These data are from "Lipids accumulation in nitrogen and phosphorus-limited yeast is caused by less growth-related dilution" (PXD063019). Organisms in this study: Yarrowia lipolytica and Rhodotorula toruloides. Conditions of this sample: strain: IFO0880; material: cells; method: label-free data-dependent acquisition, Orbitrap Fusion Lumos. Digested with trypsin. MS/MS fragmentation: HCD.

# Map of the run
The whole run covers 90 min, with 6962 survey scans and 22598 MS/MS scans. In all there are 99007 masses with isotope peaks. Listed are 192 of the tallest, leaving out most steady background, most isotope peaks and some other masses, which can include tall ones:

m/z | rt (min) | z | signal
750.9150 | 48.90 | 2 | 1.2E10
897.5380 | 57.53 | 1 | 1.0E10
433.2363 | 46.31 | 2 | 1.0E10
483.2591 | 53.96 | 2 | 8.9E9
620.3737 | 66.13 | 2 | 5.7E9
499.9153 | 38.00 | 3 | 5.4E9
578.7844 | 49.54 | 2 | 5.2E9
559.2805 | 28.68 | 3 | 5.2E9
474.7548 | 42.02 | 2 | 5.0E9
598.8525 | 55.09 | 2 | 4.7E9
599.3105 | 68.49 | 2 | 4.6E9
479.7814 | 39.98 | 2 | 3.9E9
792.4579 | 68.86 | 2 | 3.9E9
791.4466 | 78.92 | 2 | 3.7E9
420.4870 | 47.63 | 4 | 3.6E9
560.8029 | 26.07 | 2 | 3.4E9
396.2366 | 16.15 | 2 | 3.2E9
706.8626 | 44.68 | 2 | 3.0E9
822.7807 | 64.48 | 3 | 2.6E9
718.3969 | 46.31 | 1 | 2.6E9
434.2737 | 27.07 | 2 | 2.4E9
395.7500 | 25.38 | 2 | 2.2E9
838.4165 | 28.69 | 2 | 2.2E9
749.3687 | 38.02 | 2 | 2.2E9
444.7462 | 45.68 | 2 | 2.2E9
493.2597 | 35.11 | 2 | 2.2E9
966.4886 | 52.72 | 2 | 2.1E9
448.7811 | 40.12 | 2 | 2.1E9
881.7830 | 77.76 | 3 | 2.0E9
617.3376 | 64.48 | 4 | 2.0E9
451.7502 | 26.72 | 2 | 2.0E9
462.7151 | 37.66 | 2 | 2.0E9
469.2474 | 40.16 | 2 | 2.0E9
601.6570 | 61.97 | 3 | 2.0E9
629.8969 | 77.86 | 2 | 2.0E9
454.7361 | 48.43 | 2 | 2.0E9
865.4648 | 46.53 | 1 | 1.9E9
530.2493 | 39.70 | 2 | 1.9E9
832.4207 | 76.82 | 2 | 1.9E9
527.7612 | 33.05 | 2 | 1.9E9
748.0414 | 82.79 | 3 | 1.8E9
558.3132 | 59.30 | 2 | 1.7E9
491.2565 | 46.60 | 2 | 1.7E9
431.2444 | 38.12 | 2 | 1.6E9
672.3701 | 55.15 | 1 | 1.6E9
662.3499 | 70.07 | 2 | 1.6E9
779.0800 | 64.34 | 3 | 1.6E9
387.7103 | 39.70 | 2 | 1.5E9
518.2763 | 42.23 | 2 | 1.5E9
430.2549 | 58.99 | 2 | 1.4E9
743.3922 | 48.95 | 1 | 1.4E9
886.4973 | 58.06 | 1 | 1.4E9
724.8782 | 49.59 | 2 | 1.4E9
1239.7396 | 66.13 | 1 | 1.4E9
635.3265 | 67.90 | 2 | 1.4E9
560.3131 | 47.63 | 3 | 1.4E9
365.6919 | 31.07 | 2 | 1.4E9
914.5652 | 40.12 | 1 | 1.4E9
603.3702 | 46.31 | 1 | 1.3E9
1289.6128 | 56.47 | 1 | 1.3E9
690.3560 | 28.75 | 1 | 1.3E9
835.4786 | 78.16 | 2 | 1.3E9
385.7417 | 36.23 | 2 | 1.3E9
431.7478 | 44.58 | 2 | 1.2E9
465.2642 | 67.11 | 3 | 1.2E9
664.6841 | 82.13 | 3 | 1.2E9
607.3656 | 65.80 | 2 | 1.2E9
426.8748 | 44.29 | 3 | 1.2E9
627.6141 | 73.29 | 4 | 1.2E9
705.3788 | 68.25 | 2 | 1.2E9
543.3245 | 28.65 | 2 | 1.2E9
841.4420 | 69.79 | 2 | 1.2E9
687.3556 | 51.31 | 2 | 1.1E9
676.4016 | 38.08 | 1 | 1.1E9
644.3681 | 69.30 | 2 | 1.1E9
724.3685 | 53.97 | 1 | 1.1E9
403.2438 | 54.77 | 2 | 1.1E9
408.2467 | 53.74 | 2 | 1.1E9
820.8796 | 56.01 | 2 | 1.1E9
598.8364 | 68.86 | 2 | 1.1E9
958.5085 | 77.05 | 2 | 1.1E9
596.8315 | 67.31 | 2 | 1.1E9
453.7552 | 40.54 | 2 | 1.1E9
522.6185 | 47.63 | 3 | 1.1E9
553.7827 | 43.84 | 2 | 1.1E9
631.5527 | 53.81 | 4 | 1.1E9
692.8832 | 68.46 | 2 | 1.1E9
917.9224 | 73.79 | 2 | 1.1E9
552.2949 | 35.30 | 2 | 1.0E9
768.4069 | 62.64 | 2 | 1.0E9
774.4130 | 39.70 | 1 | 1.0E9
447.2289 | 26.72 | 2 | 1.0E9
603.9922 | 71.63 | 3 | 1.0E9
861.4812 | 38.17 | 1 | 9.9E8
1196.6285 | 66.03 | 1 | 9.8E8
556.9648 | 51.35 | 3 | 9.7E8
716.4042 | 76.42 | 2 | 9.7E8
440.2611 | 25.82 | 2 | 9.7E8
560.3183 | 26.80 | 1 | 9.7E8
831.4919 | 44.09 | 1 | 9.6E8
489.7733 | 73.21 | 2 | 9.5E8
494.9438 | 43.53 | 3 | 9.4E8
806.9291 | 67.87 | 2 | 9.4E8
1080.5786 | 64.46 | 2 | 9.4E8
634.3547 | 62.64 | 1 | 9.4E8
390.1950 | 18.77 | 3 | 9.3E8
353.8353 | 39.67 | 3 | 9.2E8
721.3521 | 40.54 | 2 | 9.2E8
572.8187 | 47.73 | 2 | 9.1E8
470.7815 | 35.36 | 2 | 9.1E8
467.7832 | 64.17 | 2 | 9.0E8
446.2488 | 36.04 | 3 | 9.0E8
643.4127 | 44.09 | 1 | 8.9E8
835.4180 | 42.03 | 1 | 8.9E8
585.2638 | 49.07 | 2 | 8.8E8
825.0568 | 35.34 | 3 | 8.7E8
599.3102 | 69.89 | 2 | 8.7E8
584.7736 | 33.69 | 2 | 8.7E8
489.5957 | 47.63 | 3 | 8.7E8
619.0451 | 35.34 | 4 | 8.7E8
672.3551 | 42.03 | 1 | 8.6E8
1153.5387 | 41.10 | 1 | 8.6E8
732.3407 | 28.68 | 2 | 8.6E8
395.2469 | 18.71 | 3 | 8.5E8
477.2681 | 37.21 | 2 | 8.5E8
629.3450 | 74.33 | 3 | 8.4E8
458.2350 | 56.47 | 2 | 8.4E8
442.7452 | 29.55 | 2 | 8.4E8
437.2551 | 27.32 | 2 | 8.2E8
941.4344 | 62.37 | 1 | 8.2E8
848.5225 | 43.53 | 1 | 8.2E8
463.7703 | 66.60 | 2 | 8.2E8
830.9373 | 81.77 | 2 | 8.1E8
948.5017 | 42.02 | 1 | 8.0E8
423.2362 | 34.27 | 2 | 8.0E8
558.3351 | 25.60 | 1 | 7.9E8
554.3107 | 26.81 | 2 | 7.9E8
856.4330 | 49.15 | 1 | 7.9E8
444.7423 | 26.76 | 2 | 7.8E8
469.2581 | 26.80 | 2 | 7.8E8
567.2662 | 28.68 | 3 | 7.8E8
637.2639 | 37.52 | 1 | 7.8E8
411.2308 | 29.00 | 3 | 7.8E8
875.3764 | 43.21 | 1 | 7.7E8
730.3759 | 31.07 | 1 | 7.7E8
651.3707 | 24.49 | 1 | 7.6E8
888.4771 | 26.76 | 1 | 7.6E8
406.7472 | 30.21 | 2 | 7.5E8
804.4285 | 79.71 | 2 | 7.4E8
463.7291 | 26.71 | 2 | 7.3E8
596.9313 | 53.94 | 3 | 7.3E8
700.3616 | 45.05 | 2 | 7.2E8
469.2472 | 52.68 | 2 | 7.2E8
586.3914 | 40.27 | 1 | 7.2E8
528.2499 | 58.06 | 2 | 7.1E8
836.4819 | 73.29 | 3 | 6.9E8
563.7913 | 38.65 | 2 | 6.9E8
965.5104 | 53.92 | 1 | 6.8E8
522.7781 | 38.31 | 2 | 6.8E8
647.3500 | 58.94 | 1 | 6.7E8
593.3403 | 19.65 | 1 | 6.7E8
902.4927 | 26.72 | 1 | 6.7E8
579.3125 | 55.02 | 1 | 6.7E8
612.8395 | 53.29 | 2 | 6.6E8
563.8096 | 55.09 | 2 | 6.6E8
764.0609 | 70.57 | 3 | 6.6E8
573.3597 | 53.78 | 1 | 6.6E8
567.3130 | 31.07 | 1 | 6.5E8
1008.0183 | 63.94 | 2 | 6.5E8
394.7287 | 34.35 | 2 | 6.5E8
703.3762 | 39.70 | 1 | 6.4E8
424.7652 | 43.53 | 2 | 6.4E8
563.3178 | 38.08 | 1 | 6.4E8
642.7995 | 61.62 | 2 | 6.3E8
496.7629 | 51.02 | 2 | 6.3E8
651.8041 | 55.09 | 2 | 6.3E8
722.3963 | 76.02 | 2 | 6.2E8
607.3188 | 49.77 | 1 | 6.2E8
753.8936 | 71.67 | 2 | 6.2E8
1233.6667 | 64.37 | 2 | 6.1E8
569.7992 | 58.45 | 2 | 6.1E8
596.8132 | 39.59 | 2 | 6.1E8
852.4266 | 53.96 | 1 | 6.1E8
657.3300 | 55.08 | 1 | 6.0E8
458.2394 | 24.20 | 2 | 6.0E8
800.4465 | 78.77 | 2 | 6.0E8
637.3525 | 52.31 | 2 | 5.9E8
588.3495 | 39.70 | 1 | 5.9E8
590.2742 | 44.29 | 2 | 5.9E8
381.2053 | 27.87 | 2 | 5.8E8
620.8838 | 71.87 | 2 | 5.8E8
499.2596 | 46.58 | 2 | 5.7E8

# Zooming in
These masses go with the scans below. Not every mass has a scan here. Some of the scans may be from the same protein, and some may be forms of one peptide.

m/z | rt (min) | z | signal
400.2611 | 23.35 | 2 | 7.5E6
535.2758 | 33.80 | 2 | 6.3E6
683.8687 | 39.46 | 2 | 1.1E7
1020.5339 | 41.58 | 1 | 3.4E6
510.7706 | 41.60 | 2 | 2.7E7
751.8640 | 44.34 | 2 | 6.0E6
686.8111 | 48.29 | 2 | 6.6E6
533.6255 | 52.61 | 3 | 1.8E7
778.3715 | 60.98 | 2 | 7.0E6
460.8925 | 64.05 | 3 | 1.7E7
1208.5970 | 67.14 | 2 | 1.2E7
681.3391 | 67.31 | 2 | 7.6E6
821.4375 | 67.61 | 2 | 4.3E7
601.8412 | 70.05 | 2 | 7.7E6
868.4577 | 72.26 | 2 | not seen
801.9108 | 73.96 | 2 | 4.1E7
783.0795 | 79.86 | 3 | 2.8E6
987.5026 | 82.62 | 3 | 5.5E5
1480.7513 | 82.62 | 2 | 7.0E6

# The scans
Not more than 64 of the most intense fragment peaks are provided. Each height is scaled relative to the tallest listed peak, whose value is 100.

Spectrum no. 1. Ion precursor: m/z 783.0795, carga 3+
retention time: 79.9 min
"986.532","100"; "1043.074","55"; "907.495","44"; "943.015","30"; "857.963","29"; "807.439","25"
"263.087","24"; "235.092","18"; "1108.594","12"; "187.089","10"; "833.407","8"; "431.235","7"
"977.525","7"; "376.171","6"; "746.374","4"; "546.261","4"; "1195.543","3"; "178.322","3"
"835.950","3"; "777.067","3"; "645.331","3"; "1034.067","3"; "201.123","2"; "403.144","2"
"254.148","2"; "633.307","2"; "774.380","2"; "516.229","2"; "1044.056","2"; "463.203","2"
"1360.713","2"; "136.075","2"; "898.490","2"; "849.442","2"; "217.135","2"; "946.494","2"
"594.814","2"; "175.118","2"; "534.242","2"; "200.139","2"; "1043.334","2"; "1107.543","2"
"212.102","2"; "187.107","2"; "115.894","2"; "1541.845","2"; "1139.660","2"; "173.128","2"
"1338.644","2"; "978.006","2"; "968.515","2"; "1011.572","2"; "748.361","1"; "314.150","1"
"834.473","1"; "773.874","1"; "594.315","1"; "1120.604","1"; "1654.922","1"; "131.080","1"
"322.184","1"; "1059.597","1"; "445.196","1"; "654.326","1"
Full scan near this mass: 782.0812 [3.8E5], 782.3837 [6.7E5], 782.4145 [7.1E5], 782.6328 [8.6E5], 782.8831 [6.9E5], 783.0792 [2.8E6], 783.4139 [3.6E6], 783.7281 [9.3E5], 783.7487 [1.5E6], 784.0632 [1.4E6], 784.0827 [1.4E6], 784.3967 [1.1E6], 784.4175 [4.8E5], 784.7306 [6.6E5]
Interpreted peaks: int(IS-CO) at 173.128; y1 at 175.118; int(IS) at 201.123; a2 at 235.092; b2 at 263.087; b3 at 376.171; y4 at 431.235; b4-H2O at 445.196; b4 at 463.203; b5-H2O at 516.229; b5 at 534.242; y5 at 546.261; b6 at 633.307; y6 at 645.331; y7 at 746.374; parent-H2O+++ at 777.067; y15++ at 807.439; y8 at 833.407; y16-NH3++ at 849.442; y16++ at 857.963; y17-H2O++ at 898.490; y17++ at 907.495; y18++ at 943.015; y9 at 946.494; y19-H2O++ at 977.525; y19++ at 986.532; y20-H2O++ at 1034.067; y20++ at 1043.074; y21++ at 1108.594; y13 at 1360.713
Assignment: MMISAVTPRPIGFLSTVDAQGR, firm

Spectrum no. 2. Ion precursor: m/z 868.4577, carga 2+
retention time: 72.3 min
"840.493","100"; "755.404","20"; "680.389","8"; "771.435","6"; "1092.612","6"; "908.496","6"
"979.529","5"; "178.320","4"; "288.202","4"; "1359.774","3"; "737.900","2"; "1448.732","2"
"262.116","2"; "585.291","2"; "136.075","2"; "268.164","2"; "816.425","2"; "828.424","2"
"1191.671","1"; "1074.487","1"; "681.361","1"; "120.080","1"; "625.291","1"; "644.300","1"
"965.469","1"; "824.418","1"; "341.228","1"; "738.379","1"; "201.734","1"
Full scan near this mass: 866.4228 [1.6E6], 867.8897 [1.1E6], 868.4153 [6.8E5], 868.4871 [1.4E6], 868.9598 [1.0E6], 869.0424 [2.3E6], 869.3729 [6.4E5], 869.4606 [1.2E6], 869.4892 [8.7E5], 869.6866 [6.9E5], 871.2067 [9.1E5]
Interpreted peaks: imm F at 120.080; b2 at 262.116; int(PAV) at 268.164; y2 at 288.202; b6 at 644.300; y13++ at 680.389; y14++ at 737.900; y7 at 771.435; b8 at 828.424; y8 at 908.496; b9 at 965.469; y9 at 979.529; y10 at 1092.612; y11 at 1191.671; y13 at 1359.774; b14 at 1448.732
Assignment: NFDPAVLAHPALSDLR, firm

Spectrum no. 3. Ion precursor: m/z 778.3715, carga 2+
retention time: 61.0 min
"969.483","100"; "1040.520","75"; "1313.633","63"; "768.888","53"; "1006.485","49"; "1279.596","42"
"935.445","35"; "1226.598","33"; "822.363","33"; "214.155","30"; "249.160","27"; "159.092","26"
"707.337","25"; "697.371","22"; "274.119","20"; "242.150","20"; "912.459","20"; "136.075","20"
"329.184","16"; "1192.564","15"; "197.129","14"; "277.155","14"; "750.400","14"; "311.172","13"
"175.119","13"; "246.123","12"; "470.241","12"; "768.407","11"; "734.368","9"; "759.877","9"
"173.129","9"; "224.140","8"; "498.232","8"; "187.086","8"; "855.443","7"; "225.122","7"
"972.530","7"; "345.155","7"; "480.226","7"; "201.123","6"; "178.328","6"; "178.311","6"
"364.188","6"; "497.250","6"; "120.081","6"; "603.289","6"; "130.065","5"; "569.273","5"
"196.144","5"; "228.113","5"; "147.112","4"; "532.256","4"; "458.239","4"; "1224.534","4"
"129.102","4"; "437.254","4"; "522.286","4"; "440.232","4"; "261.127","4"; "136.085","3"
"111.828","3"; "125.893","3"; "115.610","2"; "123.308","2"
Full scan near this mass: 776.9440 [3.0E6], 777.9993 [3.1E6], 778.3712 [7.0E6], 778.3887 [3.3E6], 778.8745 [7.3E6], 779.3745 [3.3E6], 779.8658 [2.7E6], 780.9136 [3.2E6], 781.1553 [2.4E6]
Interpreted peaks: imm Y at 136.075; imm W at 159.092; y1 at 175.119; a2 at 249.160; b2 at 277.155; int(SWA) at 345.155; b3 at 364.188; int(LSWA) at 458.239; b4-H2O at 532.256; y6 at 707.337; y7 at 822.363; y8 at 935.445; y9 at 1006.485; y10 at 1192.564; y11 at 1279.596
Assignment: YLSWALDSTSQER, firm

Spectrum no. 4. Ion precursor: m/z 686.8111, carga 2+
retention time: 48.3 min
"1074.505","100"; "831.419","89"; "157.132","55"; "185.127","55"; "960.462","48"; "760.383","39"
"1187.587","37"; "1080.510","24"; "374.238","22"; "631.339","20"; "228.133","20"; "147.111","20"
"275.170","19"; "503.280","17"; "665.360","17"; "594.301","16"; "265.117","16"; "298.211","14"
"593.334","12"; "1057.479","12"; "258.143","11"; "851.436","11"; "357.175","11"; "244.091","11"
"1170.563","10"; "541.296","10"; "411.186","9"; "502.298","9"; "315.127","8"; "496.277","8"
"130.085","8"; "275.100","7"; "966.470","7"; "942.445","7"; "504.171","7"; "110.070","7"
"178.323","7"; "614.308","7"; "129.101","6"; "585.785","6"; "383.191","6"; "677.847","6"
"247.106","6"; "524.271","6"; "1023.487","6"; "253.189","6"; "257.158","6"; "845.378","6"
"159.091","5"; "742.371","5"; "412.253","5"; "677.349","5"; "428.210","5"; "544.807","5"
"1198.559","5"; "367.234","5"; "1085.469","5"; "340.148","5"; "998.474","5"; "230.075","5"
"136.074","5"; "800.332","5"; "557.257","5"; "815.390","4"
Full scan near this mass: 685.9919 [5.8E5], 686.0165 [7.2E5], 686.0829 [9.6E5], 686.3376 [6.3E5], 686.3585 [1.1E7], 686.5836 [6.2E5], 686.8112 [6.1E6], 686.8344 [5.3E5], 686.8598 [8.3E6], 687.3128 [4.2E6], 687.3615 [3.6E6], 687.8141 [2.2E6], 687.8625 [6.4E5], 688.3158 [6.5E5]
Interpreted peaks: y1-H2O at 129.101; y1-NH3 at 130.085; imm Y at 136.074; y1 at 147.111; imm W at 159.091; a2 at 265.117; b2-H2O at 275.100; y4 at 374.238; y5 at 502.298; b5-H2O at 504.171; y6 at 665.360; y7 at 851.436; y8 at 966.470; y9 at 1023.487; y10 at 1080.510
Assignment: EYGGDWYQGAVK, firm

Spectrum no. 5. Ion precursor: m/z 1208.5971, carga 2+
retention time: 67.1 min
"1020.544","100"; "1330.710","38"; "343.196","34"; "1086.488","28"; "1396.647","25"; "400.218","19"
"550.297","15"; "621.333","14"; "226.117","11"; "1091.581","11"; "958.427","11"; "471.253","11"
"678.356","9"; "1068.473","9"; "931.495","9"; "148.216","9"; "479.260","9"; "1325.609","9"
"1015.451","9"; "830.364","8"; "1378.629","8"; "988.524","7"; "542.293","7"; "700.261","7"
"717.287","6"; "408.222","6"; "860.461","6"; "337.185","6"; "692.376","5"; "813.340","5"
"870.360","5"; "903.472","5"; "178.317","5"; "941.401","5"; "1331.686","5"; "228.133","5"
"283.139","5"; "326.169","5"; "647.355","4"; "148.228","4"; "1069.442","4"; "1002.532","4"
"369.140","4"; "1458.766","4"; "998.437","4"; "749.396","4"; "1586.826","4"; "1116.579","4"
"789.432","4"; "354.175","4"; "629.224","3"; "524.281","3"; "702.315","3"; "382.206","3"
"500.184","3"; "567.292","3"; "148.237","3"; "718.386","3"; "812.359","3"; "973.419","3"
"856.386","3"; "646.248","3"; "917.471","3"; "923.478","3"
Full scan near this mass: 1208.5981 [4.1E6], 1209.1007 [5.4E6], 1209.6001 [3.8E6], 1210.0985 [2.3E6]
Interpreted peaks: int(PQ) at 226.117; y2-H2O at 228.133; int(GPQ) at 283.139; y3-NH3 at 326.169; int(AAPP) at 337.185; y3 at 343.196; int(AGPQ) at 354.175; b3-NH3 at 369.140; y4-H2O at 382.206; y4 at 400.218; int(PAAAP) at 408.222; y5 at 471.253; int(PPAAAA) at 479.260; b4-NH3 at 500.184; y6 at 542.293; b5-NH3 at 629.224; b5 at 646.248; b6-NH3 at 700.261; b6 at 717.287; b7-H2O at 812.359; b7-NH3 at 813.340; b7 at 830.364; b8-NH3 at 870.360; b9-NH3 at 941.401; b9 at 958.427; b10 at 1015.451; y12 at 1020.544; b11-H2O at 1068.473; b11 at 1086.488; y13 at 1091.581; b14 at 1325.609; y16 at 1330.710; b15-H2O at 1378.629; b15 at 1396.647; y18 at 1458.766; y20 at 1586.826
Assignment: QQEMEALGAGAPAAAPPAAAAAAGPQV, firm

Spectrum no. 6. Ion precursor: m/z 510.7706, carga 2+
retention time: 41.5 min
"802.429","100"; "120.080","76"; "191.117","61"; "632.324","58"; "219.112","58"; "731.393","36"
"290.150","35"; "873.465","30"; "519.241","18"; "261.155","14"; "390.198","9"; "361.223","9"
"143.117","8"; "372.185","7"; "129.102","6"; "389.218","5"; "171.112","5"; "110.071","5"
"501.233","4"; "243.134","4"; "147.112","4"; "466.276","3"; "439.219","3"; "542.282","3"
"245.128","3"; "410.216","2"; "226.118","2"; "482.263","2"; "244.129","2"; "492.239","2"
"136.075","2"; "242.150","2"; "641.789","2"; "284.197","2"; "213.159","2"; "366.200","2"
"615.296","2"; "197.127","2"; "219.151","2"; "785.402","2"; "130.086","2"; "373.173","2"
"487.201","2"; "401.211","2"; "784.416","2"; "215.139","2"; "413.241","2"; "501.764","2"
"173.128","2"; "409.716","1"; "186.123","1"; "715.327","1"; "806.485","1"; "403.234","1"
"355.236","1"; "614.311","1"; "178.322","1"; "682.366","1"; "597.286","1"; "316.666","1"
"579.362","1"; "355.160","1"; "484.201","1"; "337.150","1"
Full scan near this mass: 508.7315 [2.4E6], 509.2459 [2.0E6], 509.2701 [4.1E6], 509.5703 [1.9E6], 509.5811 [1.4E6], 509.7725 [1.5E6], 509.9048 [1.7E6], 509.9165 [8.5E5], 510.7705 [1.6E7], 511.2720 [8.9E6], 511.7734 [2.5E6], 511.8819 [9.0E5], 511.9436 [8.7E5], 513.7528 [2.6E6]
Interpreted peaks: imm F at 120.080; y1-H2O at 129.102; y1-NH3 at 130.086; int(AV-CO) at 143.117; y1 at 147.112; int(AV) at 171.112; a2 at 191.117; int(VL) at 213.159; int(LE-CO) at 215.139; b2 at 219.112; int(AAV) at 242.150; int(LE) at 243.134; y2-NH3 at 244.129; y2 at 261.155; int(AVL) at 284.197; b3 at 290.150; y5++ at 316.666; int(AAVL) at 355.236; a4 at 361.223; y6++ at 366.200; y3-H2O at 372.185; y3-NH3 at 373.173; b4 at 389.218; y3 at 390.198; int(AVLE) at 413.241; y4-H2O at 501.233; parent-H2O++ at 501.764; y4 at 519.241; y5-H2O at 614.311; y5-NH3 at 615.296; y5 at 632.324; y6 at 731.393; y7-H2O at 784.416; y7-NH3 at 785.402; y7 at 802.429; y8 at 873.465
Assignment: FAAVLEENK, firm

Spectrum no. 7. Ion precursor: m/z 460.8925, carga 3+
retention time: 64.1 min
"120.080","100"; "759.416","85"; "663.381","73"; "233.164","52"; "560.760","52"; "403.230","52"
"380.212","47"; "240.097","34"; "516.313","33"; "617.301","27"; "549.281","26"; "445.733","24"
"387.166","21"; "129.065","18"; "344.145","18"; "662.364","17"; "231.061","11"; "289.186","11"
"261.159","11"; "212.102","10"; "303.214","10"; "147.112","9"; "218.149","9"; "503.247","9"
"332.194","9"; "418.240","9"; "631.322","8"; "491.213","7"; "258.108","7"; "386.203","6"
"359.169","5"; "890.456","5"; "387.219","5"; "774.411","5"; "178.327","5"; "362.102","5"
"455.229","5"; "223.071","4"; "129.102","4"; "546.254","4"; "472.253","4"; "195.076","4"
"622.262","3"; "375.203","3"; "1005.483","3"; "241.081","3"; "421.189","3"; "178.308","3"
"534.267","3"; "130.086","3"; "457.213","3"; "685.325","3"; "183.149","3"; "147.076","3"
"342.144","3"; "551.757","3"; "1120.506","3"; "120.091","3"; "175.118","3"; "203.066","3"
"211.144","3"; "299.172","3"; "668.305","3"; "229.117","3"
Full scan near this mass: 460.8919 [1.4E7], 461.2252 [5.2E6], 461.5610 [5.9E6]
Interpreted peaks: imm F at 120.080; y1-H2O at 129.102; y1-NH3 at 130.086; y1 at 147.112; int(PL-CO) at 183.149; int(DD-CO) at 203.066; int(PL) at 211.144; int(LD) at 229.117; int(DD) at 231.061; a2 at 233.164; b2 at 261.159; y2 at 303.214; int(LDD) at 344.145; int(DDM) at 362.102; y6++ at 380.212; y3 at 418.240; y7++ at 445.733; int(DMPL) at 457.213; b4 at 491.213; y8++ at 503.247; y4 at 549.281; y9-H2O++ at 551.757; y9++ at 560.760; y10++ at 617.301; y5 at 662.364; y6 at 759.416; y7 at 890.456; y8 at 1005.483; y9 at 1120.506
Assignment: FLDDMPLMDRK, firm

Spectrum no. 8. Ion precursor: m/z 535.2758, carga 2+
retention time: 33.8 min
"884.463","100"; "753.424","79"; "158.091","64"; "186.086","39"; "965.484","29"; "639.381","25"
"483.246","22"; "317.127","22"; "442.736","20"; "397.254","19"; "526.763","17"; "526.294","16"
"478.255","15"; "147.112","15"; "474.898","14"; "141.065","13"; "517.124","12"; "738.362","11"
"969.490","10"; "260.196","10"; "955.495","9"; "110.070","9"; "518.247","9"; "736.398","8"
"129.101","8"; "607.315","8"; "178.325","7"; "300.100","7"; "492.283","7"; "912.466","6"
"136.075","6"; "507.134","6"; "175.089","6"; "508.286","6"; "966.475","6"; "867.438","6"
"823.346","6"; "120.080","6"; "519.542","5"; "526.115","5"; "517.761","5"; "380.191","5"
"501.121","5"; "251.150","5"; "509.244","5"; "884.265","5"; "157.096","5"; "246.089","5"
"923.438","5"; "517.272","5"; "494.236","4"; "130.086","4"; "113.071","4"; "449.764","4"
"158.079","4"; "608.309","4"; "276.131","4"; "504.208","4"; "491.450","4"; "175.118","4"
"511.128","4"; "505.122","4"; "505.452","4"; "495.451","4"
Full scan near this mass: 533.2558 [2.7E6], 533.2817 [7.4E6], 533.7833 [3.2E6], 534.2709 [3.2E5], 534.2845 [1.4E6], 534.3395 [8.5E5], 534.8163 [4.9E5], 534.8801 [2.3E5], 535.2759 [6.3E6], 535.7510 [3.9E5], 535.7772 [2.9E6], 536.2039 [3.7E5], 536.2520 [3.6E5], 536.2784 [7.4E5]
Interpreted peaks: imm H at 110.070; y1-H2O at 129.101; y1-NH3 at 130.086; y1 at 147.112; a2 at 158.091; b2 at 186.086; int(MN) at 246.089; int(HL) at 251.150; y2 at 260.196; b3-NH3 at 300.100; b3 at 317.127; int(LEH) at 380.191; y3 at 397.254; y7++ at 442.736; y8++ at 478.255; int(NLEH) at 494.236; y4-H2O at 508.286; y4 at 526.294; parent-NH3++ at 526.763; y5 at 639.381; y6-NH3 at 736.398; y6 at 753.424; y7-NH3 at 867.438; y7 at 884.463; b8 at 923.438; y8 at 955.495
Assignment: NAMNLEHLK, firm

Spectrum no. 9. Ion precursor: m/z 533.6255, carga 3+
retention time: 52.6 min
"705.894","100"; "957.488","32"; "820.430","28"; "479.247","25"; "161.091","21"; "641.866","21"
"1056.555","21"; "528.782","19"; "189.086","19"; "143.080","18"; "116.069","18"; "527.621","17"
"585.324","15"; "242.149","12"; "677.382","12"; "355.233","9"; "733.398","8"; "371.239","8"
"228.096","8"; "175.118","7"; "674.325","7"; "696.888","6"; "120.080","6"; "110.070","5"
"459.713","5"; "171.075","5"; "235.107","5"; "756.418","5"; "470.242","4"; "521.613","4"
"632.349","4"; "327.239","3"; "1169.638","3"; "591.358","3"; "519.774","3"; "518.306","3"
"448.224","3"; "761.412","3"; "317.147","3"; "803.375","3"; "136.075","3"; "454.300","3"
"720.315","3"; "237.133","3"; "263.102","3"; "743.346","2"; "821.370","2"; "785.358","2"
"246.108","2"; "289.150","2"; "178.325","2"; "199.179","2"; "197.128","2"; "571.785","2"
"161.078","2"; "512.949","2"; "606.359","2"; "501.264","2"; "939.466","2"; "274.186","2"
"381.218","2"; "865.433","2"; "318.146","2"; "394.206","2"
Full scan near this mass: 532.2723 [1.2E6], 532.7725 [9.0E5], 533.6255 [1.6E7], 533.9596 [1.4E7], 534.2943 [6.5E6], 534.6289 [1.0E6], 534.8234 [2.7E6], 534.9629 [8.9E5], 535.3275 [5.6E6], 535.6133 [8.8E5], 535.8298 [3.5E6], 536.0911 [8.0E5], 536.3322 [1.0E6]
Interpreted peaks: imm H at 110.070; imm F at 120.080; a2 at 161.091; b2-H2O at 171.075; y1 at 175.118; b2 at 189.086; int(PV) at 197.128; b3-H2O at 228.096; int(VH) at 237.133; int(GAL) at 242.149; b3 at 246.108; y2 at 274.186; a4 at 289.150; b4 at 317.147; int(GALI) at 355.233; y3 at 371.239; b8-H2O++ at 381.218; y8-H2O++ at 470.242; y8++ at 479.247; y4 at 518.306; y9-H2O++ at 519.774; parent-H2O+++ at 527.621; y9++ at 528.782; y10++ at 585.324; y5 at 632.349; y11++ at 641.866; y12++ at 677.382; y13-H2O++ at 696.888; y13++ at 705.894; y6 at 733.398; y14++ at 756.418; y7 at 820.430; y8 at 957.488; y9 at 1056.555; y10 at 1169.638
Assignment: STGALIVHSTNFPVR, firm

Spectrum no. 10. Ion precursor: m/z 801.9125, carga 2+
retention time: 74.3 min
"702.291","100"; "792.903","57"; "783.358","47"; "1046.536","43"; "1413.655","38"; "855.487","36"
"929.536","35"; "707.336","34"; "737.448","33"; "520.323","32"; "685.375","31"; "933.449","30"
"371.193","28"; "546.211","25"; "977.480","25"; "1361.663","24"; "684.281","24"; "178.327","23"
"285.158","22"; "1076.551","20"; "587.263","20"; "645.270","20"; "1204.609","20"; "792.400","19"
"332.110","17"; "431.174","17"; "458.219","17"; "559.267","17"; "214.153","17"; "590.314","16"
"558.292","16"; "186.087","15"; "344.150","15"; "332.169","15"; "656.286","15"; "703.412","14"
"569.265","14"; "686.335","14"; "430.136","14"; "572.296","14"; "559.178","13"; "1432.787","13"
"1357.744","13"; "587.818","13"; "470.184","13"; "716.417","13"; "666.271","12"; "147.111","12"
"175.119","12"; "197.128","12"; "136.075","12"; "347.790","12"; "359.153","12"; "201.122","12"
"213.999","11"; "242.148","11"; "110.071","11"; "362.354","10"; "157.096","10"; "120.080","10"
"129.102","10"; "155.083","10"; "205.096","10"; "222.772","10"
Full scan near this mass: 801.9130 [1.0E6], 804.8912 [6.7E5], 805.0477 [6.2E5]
Interpreted peaks: y1-H2O at 129.102; y1 at 147.111; a2 at 214.153; b2 at 242.148; b3 at 371.193; b4 at 458.219; y6-H2O at 572.296; y6 at 590.314; y7-H2O at 685.375; y7 at 703.412; parent-H2O++ at 792.903; y9 at 933.449; y10 at 1046.536; y13 at 1361.663
Assignment: QIESVLDDIGSDAIK, fair

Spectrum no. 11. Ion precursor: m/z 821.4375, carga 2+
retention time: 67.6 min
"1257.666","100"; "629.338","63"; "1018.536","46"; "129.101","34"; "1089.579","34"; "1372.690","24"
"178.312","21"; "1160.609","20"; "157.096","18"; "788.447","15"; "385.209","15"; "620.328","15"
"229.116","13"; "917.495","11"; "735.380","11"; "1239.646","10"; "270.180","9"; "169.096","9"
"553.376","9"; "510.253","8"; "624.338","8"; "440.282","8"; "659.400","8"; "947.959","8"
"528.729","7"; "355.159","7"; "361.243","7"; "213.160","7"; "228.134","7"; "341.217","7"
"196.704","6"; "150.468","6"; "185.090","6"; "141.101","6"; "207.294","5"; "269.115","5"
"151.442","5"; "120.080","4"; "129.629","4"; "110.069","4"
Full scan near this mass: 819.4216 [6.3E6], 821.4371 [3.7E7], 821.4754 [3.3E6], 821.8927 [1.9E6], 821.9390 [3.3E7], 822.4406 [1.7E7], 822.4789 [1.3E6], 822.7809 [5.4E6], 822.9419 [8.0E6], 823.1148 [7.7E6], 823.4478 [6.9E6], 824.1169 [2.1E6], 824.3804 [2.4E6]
Interpreted peaks: a2 at 129.101; int(PA-CO) at 141.101; b2 at 157.096; int(PA) at 169.096; int(VL) at 213.160; int(VQ) at 228.134; int(LD) at 229.116; b3 at 270.180; int(DPAA) at 355.159; y3 at 361.243; b4 at 385.209; y12-H2O++ at 620.328; b7 at 624.338; y12++ at 629.338; y6 at 659.400; y7 at 788.447; y8 at 917.495; y9 at 1018.536; y10 at 1089.579; y11 at 1160.609; y12-H2O at 1239.646; y12 at 1257.666; y13 at 1372.690
Assignment: GVLDPAATEEAVQTLK, firm

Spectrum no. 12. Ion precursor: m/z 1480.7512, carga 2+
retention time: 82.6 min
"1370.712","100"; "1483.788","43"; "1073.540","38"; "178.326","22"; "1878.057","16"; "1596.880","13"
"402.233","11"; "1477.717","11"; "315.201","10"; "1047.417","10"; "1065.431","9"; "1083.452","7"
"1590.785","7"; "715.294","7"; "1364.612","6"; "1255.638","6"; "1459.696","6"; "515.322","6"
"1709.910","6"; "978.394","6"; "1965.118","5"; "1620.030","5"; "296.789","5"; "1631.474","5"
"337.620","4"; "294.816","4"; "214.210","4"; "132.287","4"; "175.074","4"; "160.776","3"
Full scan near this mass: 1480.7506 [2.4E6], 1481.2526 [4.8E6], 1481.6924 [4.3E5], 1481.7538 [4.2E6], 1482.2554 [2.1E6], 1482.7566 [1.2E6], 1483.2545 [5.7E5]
Interpreted peaks: y3 at 315.201; y4 at 402.233; y5 at 515.322; b11-H2O at 978.394; b12-H2O at 1065.431; y11 at 1073.540; b12 at 1083.452; y13-H2O at 1255.638; b15 at 1364.612; y14 at 1370.712; b16-H2O at 1459.696; b16 at 1477.717; y15 at 1483.788; b17 at 1590.785; y16 at 1596.880; y19 at 1878.057; y20 at 1965.118
Assignment: TDSTATSSSASSPALILPSLPSSDTALSPAK, good

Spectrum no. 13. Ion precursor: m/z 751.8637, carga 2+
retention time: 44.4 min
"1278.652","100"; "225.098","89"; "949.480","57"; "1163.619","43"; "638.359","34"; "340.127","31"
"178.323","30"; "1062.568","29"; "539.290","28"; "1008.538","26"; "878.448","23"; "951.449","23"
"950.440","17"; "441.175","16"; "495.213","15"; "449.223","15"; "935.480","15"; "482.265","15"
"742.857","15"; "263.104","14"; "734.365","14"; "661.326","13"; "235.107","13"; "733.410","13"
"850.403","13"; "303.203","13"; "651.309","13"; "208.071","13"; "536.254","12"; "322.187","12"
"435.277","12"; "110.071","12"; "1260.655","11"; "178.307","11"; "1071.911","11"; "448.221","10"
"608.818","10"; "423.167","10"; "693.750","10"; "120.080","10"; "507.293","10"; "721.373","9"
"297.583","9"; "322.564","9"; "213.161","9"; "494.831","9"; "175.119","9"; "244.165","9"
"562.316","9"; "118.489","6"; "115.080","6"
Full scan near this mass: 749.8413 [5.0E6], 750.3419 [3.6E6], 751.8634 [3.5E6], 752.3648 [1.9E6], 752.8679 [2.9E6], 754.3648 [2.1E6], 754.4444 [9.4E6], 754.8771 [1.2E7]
Interpreted peaks: imm H at 110.071; b2 at 225.098; b3 at 340.127; b4-H2O at 423.167; b4 at 441.175; y4 at 495.213; b5-H2O at 536.254; y5 at 651.309; b12++ at 661.326; parent-H2O++ at 742.857; y7 at 878.448; y8 at 949.480; b9 at 1008.538; y9 at 1062.568; y10 at 1163.619; y11-H2O at 1260.655; y11 at 1278.652
Assignment: SHDTLANLRPSEY, firm

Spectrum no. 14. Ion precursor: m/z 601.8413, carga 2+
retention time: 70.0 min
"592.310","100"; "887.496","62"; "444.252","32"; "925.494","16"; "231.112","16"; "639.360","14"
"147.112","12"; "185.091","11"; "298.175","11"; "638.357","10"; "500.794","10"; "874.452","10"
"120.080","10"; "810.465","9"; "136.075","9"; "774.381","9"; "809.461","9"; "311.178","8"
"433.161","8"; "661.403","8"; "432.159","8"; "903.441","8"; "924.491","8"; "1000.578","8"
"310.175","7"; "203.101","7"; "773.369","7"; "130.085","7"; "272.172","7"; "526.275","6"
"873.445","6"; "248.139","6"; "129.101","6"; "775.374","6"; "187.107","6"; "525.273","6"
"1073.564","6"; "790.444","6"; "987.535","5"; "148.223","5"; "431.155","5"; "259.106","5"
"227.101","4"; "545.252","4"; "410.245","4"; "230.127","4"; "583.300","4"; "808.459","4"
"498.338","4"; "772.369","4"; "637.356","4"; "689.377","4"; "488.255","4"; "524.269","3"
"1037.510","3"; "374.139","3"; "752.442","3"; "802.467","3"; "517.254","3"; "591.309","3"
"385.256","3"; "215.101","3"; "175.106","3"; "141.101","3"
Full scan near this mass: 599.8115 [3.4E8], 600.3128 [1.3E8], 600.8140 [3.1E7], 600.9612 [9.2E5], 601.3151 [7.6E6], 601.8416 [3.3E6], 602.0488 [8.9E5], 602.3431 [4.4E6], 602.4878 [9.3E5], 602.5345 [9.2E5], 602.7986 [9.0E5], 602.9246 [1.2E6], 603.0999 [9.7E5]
Interpreted peaks: imm Y at 136.075; a2 at 175.106; b2-H2O at 185.091; b2 at 203.101; y2 at 272.172; b3-H2O at 298.175; y3 at 385.256; y7++ at 444.252; y4 at 498.338; y8++ at 500.794; b5-H2O at 524.269; y5 at 661.403; y6 at 790.444; y7 at 887.496; y8 at 1000.578
Assignment: TTLPEYLLPR, firm

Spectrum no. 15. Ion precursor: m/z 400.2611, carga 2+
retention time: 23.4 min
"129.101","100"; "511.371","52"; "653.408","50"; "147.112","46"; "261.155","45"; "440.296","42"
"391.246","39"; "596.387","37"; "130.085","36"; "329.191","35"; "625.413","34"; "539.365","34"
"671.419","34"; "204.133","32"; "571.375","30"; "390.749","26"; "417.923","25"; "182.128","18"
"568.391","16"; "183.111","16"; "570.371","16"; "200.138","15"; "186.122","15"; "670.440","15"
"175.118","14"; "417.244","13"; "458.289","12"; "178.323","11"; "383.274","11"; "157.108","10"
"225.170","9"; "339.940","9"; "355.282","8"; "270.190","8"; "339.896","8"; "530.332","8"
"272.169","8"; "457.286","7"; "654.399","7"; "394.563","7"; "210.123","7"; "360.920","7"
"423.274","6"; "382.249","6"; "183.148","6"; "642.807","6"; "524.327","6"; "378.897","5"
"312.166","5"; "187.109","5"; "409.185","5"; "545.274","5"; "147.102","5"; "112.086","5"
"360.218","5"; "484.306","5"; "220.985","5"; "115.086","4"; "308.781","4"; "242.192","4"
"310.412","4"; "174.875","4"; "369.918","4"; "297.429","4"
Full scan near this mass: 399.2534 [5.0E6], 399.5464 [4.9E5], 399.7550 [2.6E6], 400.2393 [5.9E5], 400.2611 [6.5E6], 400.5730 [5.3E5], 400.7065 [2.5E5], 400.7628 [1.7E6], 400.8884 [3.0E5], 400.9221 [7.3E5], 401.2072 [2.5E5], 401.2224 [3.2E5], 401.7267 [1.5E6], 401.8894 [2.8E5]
Interpreted peaks: imm R-NH3 at 112.086; y1-H2O at 129.101; y1-NH3 at 130.085; y1 at 147.112; y2-H2O at 186.122; y2-NH3 at 187.109; y2 at 204.133; y3 at 261.155; b2 at 270.190; a3 at 355.282; y4 at 360.218; b3 at 383.274; y5 at 417.244; b4-NH3 at 423.274; b4 at 440.296; a5 at 511.371; y6 at 530.332; b5 at 539.365; a6 at 568.391; b6 at 596.387; a7 at 625.413; b7 at 653.408
Assignment: RIIGVGGK, firm

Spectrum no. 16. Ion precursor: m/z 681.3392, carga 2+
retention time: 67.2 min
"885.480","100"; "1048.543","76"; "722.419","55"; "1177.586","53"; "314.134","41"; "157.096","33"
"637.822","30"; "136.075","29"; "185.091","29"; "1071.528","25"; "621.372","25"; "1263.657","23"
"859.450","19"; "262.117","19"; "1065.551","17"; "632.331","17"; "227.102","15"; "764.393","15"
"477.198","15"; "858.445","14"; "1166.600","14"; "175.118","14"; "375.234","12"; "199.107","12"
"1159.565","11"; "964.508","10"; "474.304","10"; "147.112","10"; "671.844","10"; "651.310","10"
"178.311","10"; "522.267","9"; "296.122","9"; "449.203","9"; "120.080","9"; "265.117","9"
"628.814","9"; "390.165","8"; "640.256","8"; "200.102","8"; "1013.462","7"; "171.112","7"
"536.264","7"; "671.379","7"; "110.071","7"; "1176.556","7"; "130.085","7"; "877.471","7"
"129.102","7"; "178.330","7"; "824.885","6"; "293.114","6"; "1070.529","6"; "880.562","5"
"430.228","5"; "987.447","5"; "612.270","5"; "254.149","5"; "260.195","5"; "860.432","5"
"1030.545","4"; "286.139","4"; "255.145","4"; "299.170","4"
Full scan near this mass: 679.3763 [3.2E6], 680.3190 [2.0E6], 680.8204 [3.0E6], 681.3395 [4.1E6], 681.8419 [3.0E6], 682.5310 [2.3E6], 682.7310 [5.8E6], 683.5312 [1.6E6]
Interpreted peaks: imm F at 120.080; imm Y at 136.075; a2 at 157.096; y1 at 175.118; b2 at 185.091; int(PE-CO) at 199.107; int(PE) at 227.102; int(YT) at 265.117; a3 at 286.139; int(EY) at 293.114; b3-H2O at 296.122; b3 at 314.134; y3 at 375.234; int(PEY) at 390.165; a4 at 449.203; y4 at 474.304; b4 at 477.198; y5 at 621.372; y10-H2O++ at 628.814; y10++ at 637.822; b5 at 640.256; y6 at 722.419; y7 at 885.480; b8 at 987.447; y8-H2O at 1030.545; y8 at 1048.543; y9-H2O at 1159.565; y9 at 1177.586
Assignment: SPEYYTFVSLR, firm

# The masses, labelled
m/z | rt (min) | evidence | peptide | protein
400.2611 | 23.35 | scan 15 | RIIGVGGK | K Homology domain-containing protein (A0A0K3CG51)
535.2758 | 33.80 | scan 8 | NAMNLEHLK | K Homology domain-containing protein (A0A0K3CG51)
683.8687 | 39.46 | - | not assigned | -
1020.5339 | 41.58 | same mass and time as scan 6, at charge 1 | FAAVLEENK | 18S rRNA factor 2 (A0A0K3CDZ2)
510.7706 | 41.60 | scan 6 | FAAVLEENK | 18S rRNA factor 2 (A0A0K3CDZ2)
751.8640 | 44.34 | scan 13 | SHDTLANLRPSEY | ubiquitinyl hydrolase 1 (A0A2T0AF48)
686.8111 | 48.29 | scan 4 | EYGGDWYQGAVK | BY PROTMAP: gi|647400225|emb|CDR45511.1| RHTO0S11e01200g1_1 [Rhodosporidium toruloides] (A0A0K3CEV8)
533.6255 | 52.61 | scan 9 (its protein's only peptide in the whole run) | STGALIVHSTNFPVR | Proteophosphoglycan ppg4 (A0A0K3CGU3) (rests on one peptide)
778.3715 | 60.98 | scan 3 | YLSWALDSTSQER | Eukaryotic peptide chain release factor GTP-binding subunit (A0A2T0A2M1)
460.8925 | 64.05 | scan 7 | FLDDMPLMDRK | Eukaryotic peptide chain release factor GTP-binding subunit (A0A2T0A2M1)
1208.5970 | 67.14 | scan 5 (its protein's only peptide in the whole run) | QQEMEALGAGAPAAAPPAAAAAAGPQV | Hypoxia induced protein conserved region-domain containing protein (A0A0K3CAR5) (rests on one peptide)
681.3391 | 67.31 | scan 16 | SPEYYTFVSLR | ubiquitinyl hydrolase 1 (A0A2T0AF48)
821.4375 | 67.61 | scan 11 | GVLDPAATEEAVQTLK | Actin cytoskeleton organization protein (A0A0K3CHD2)
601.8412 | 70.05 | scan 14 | TTLPEYLLPR | 18S rRNA factor 2 (A0A0K3CDZ2)
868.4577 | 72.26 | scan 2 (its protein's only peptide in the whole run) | NFDPAVLAHPALSDLR | RHTO0S30e00672g1_1 (A0A061BJY6) (rests on one peptide)
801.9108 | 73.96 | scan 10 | QIESVLDDIGSDAIK (uncertain) | BY PROTMAP: gi|647400225|emb|CDR45511.1| RHTO0S11e01200g1_1 [Rhodosporidium toruloides] (A0A0K3CEV8), if the peptide is right
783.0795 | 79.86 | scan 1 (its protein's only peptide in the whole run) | MMISAVTPRPIGFLSTVDAQGR | FGENESH: predicted gene_2.382 protein (A0A0K3C9N9) (rests on one peptide)
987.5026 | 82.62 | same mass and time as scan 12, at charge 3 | TDSTATSSSASSPALILPSLPSSDTALSPAK | Actin cytoskeleton organization protein (A0A0K3CHD2)
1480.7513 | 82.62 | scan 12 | TDSTATSSSASSPALILPSLPSSDTALSPAK | Actin cytoskeleton organization protein (A0A0K3CHD2)

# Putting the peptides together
- Scans 3 and 7: 2 peptides of Eukaryotic peptide chain release factor GTP-binding subunit (AAT19DRAFT_9598, A0A2T0A2M1). These scans cover residues 330-342 and 497-507 of its 724 residues.
- Scans 6 and 14: 2 peptides of 18S rRNA factor 2 (FGENESH: predicted gene_5.554, A0A0K3CDZ2). These scans cover residues 51-59 and 104-113 of its 326 residues.
- Scans 8 and 15: 2 peptides of K Homology domain-containing protein (FGENESH: predicted gene_6.283, A0A0K3CG51). These scans cover residues 625-632 and 674-682 of its 1158 residues.
- Scans 11 and 12: 2 peptides of Actin cytoskeleton organization protein (FGENESH: predicted gene_7.191, A0A0K3CHD2). These scans cover residues 250-280 and 690-705 of its 951 residues.
- Scans 13 and 16: 2 peptides of ubiquitinyl hydrolase 1 (AAT19DRAFT_12059, A0A2T0AF48). These scans cover residues 19-31 and 94-104 of its 1202 residues.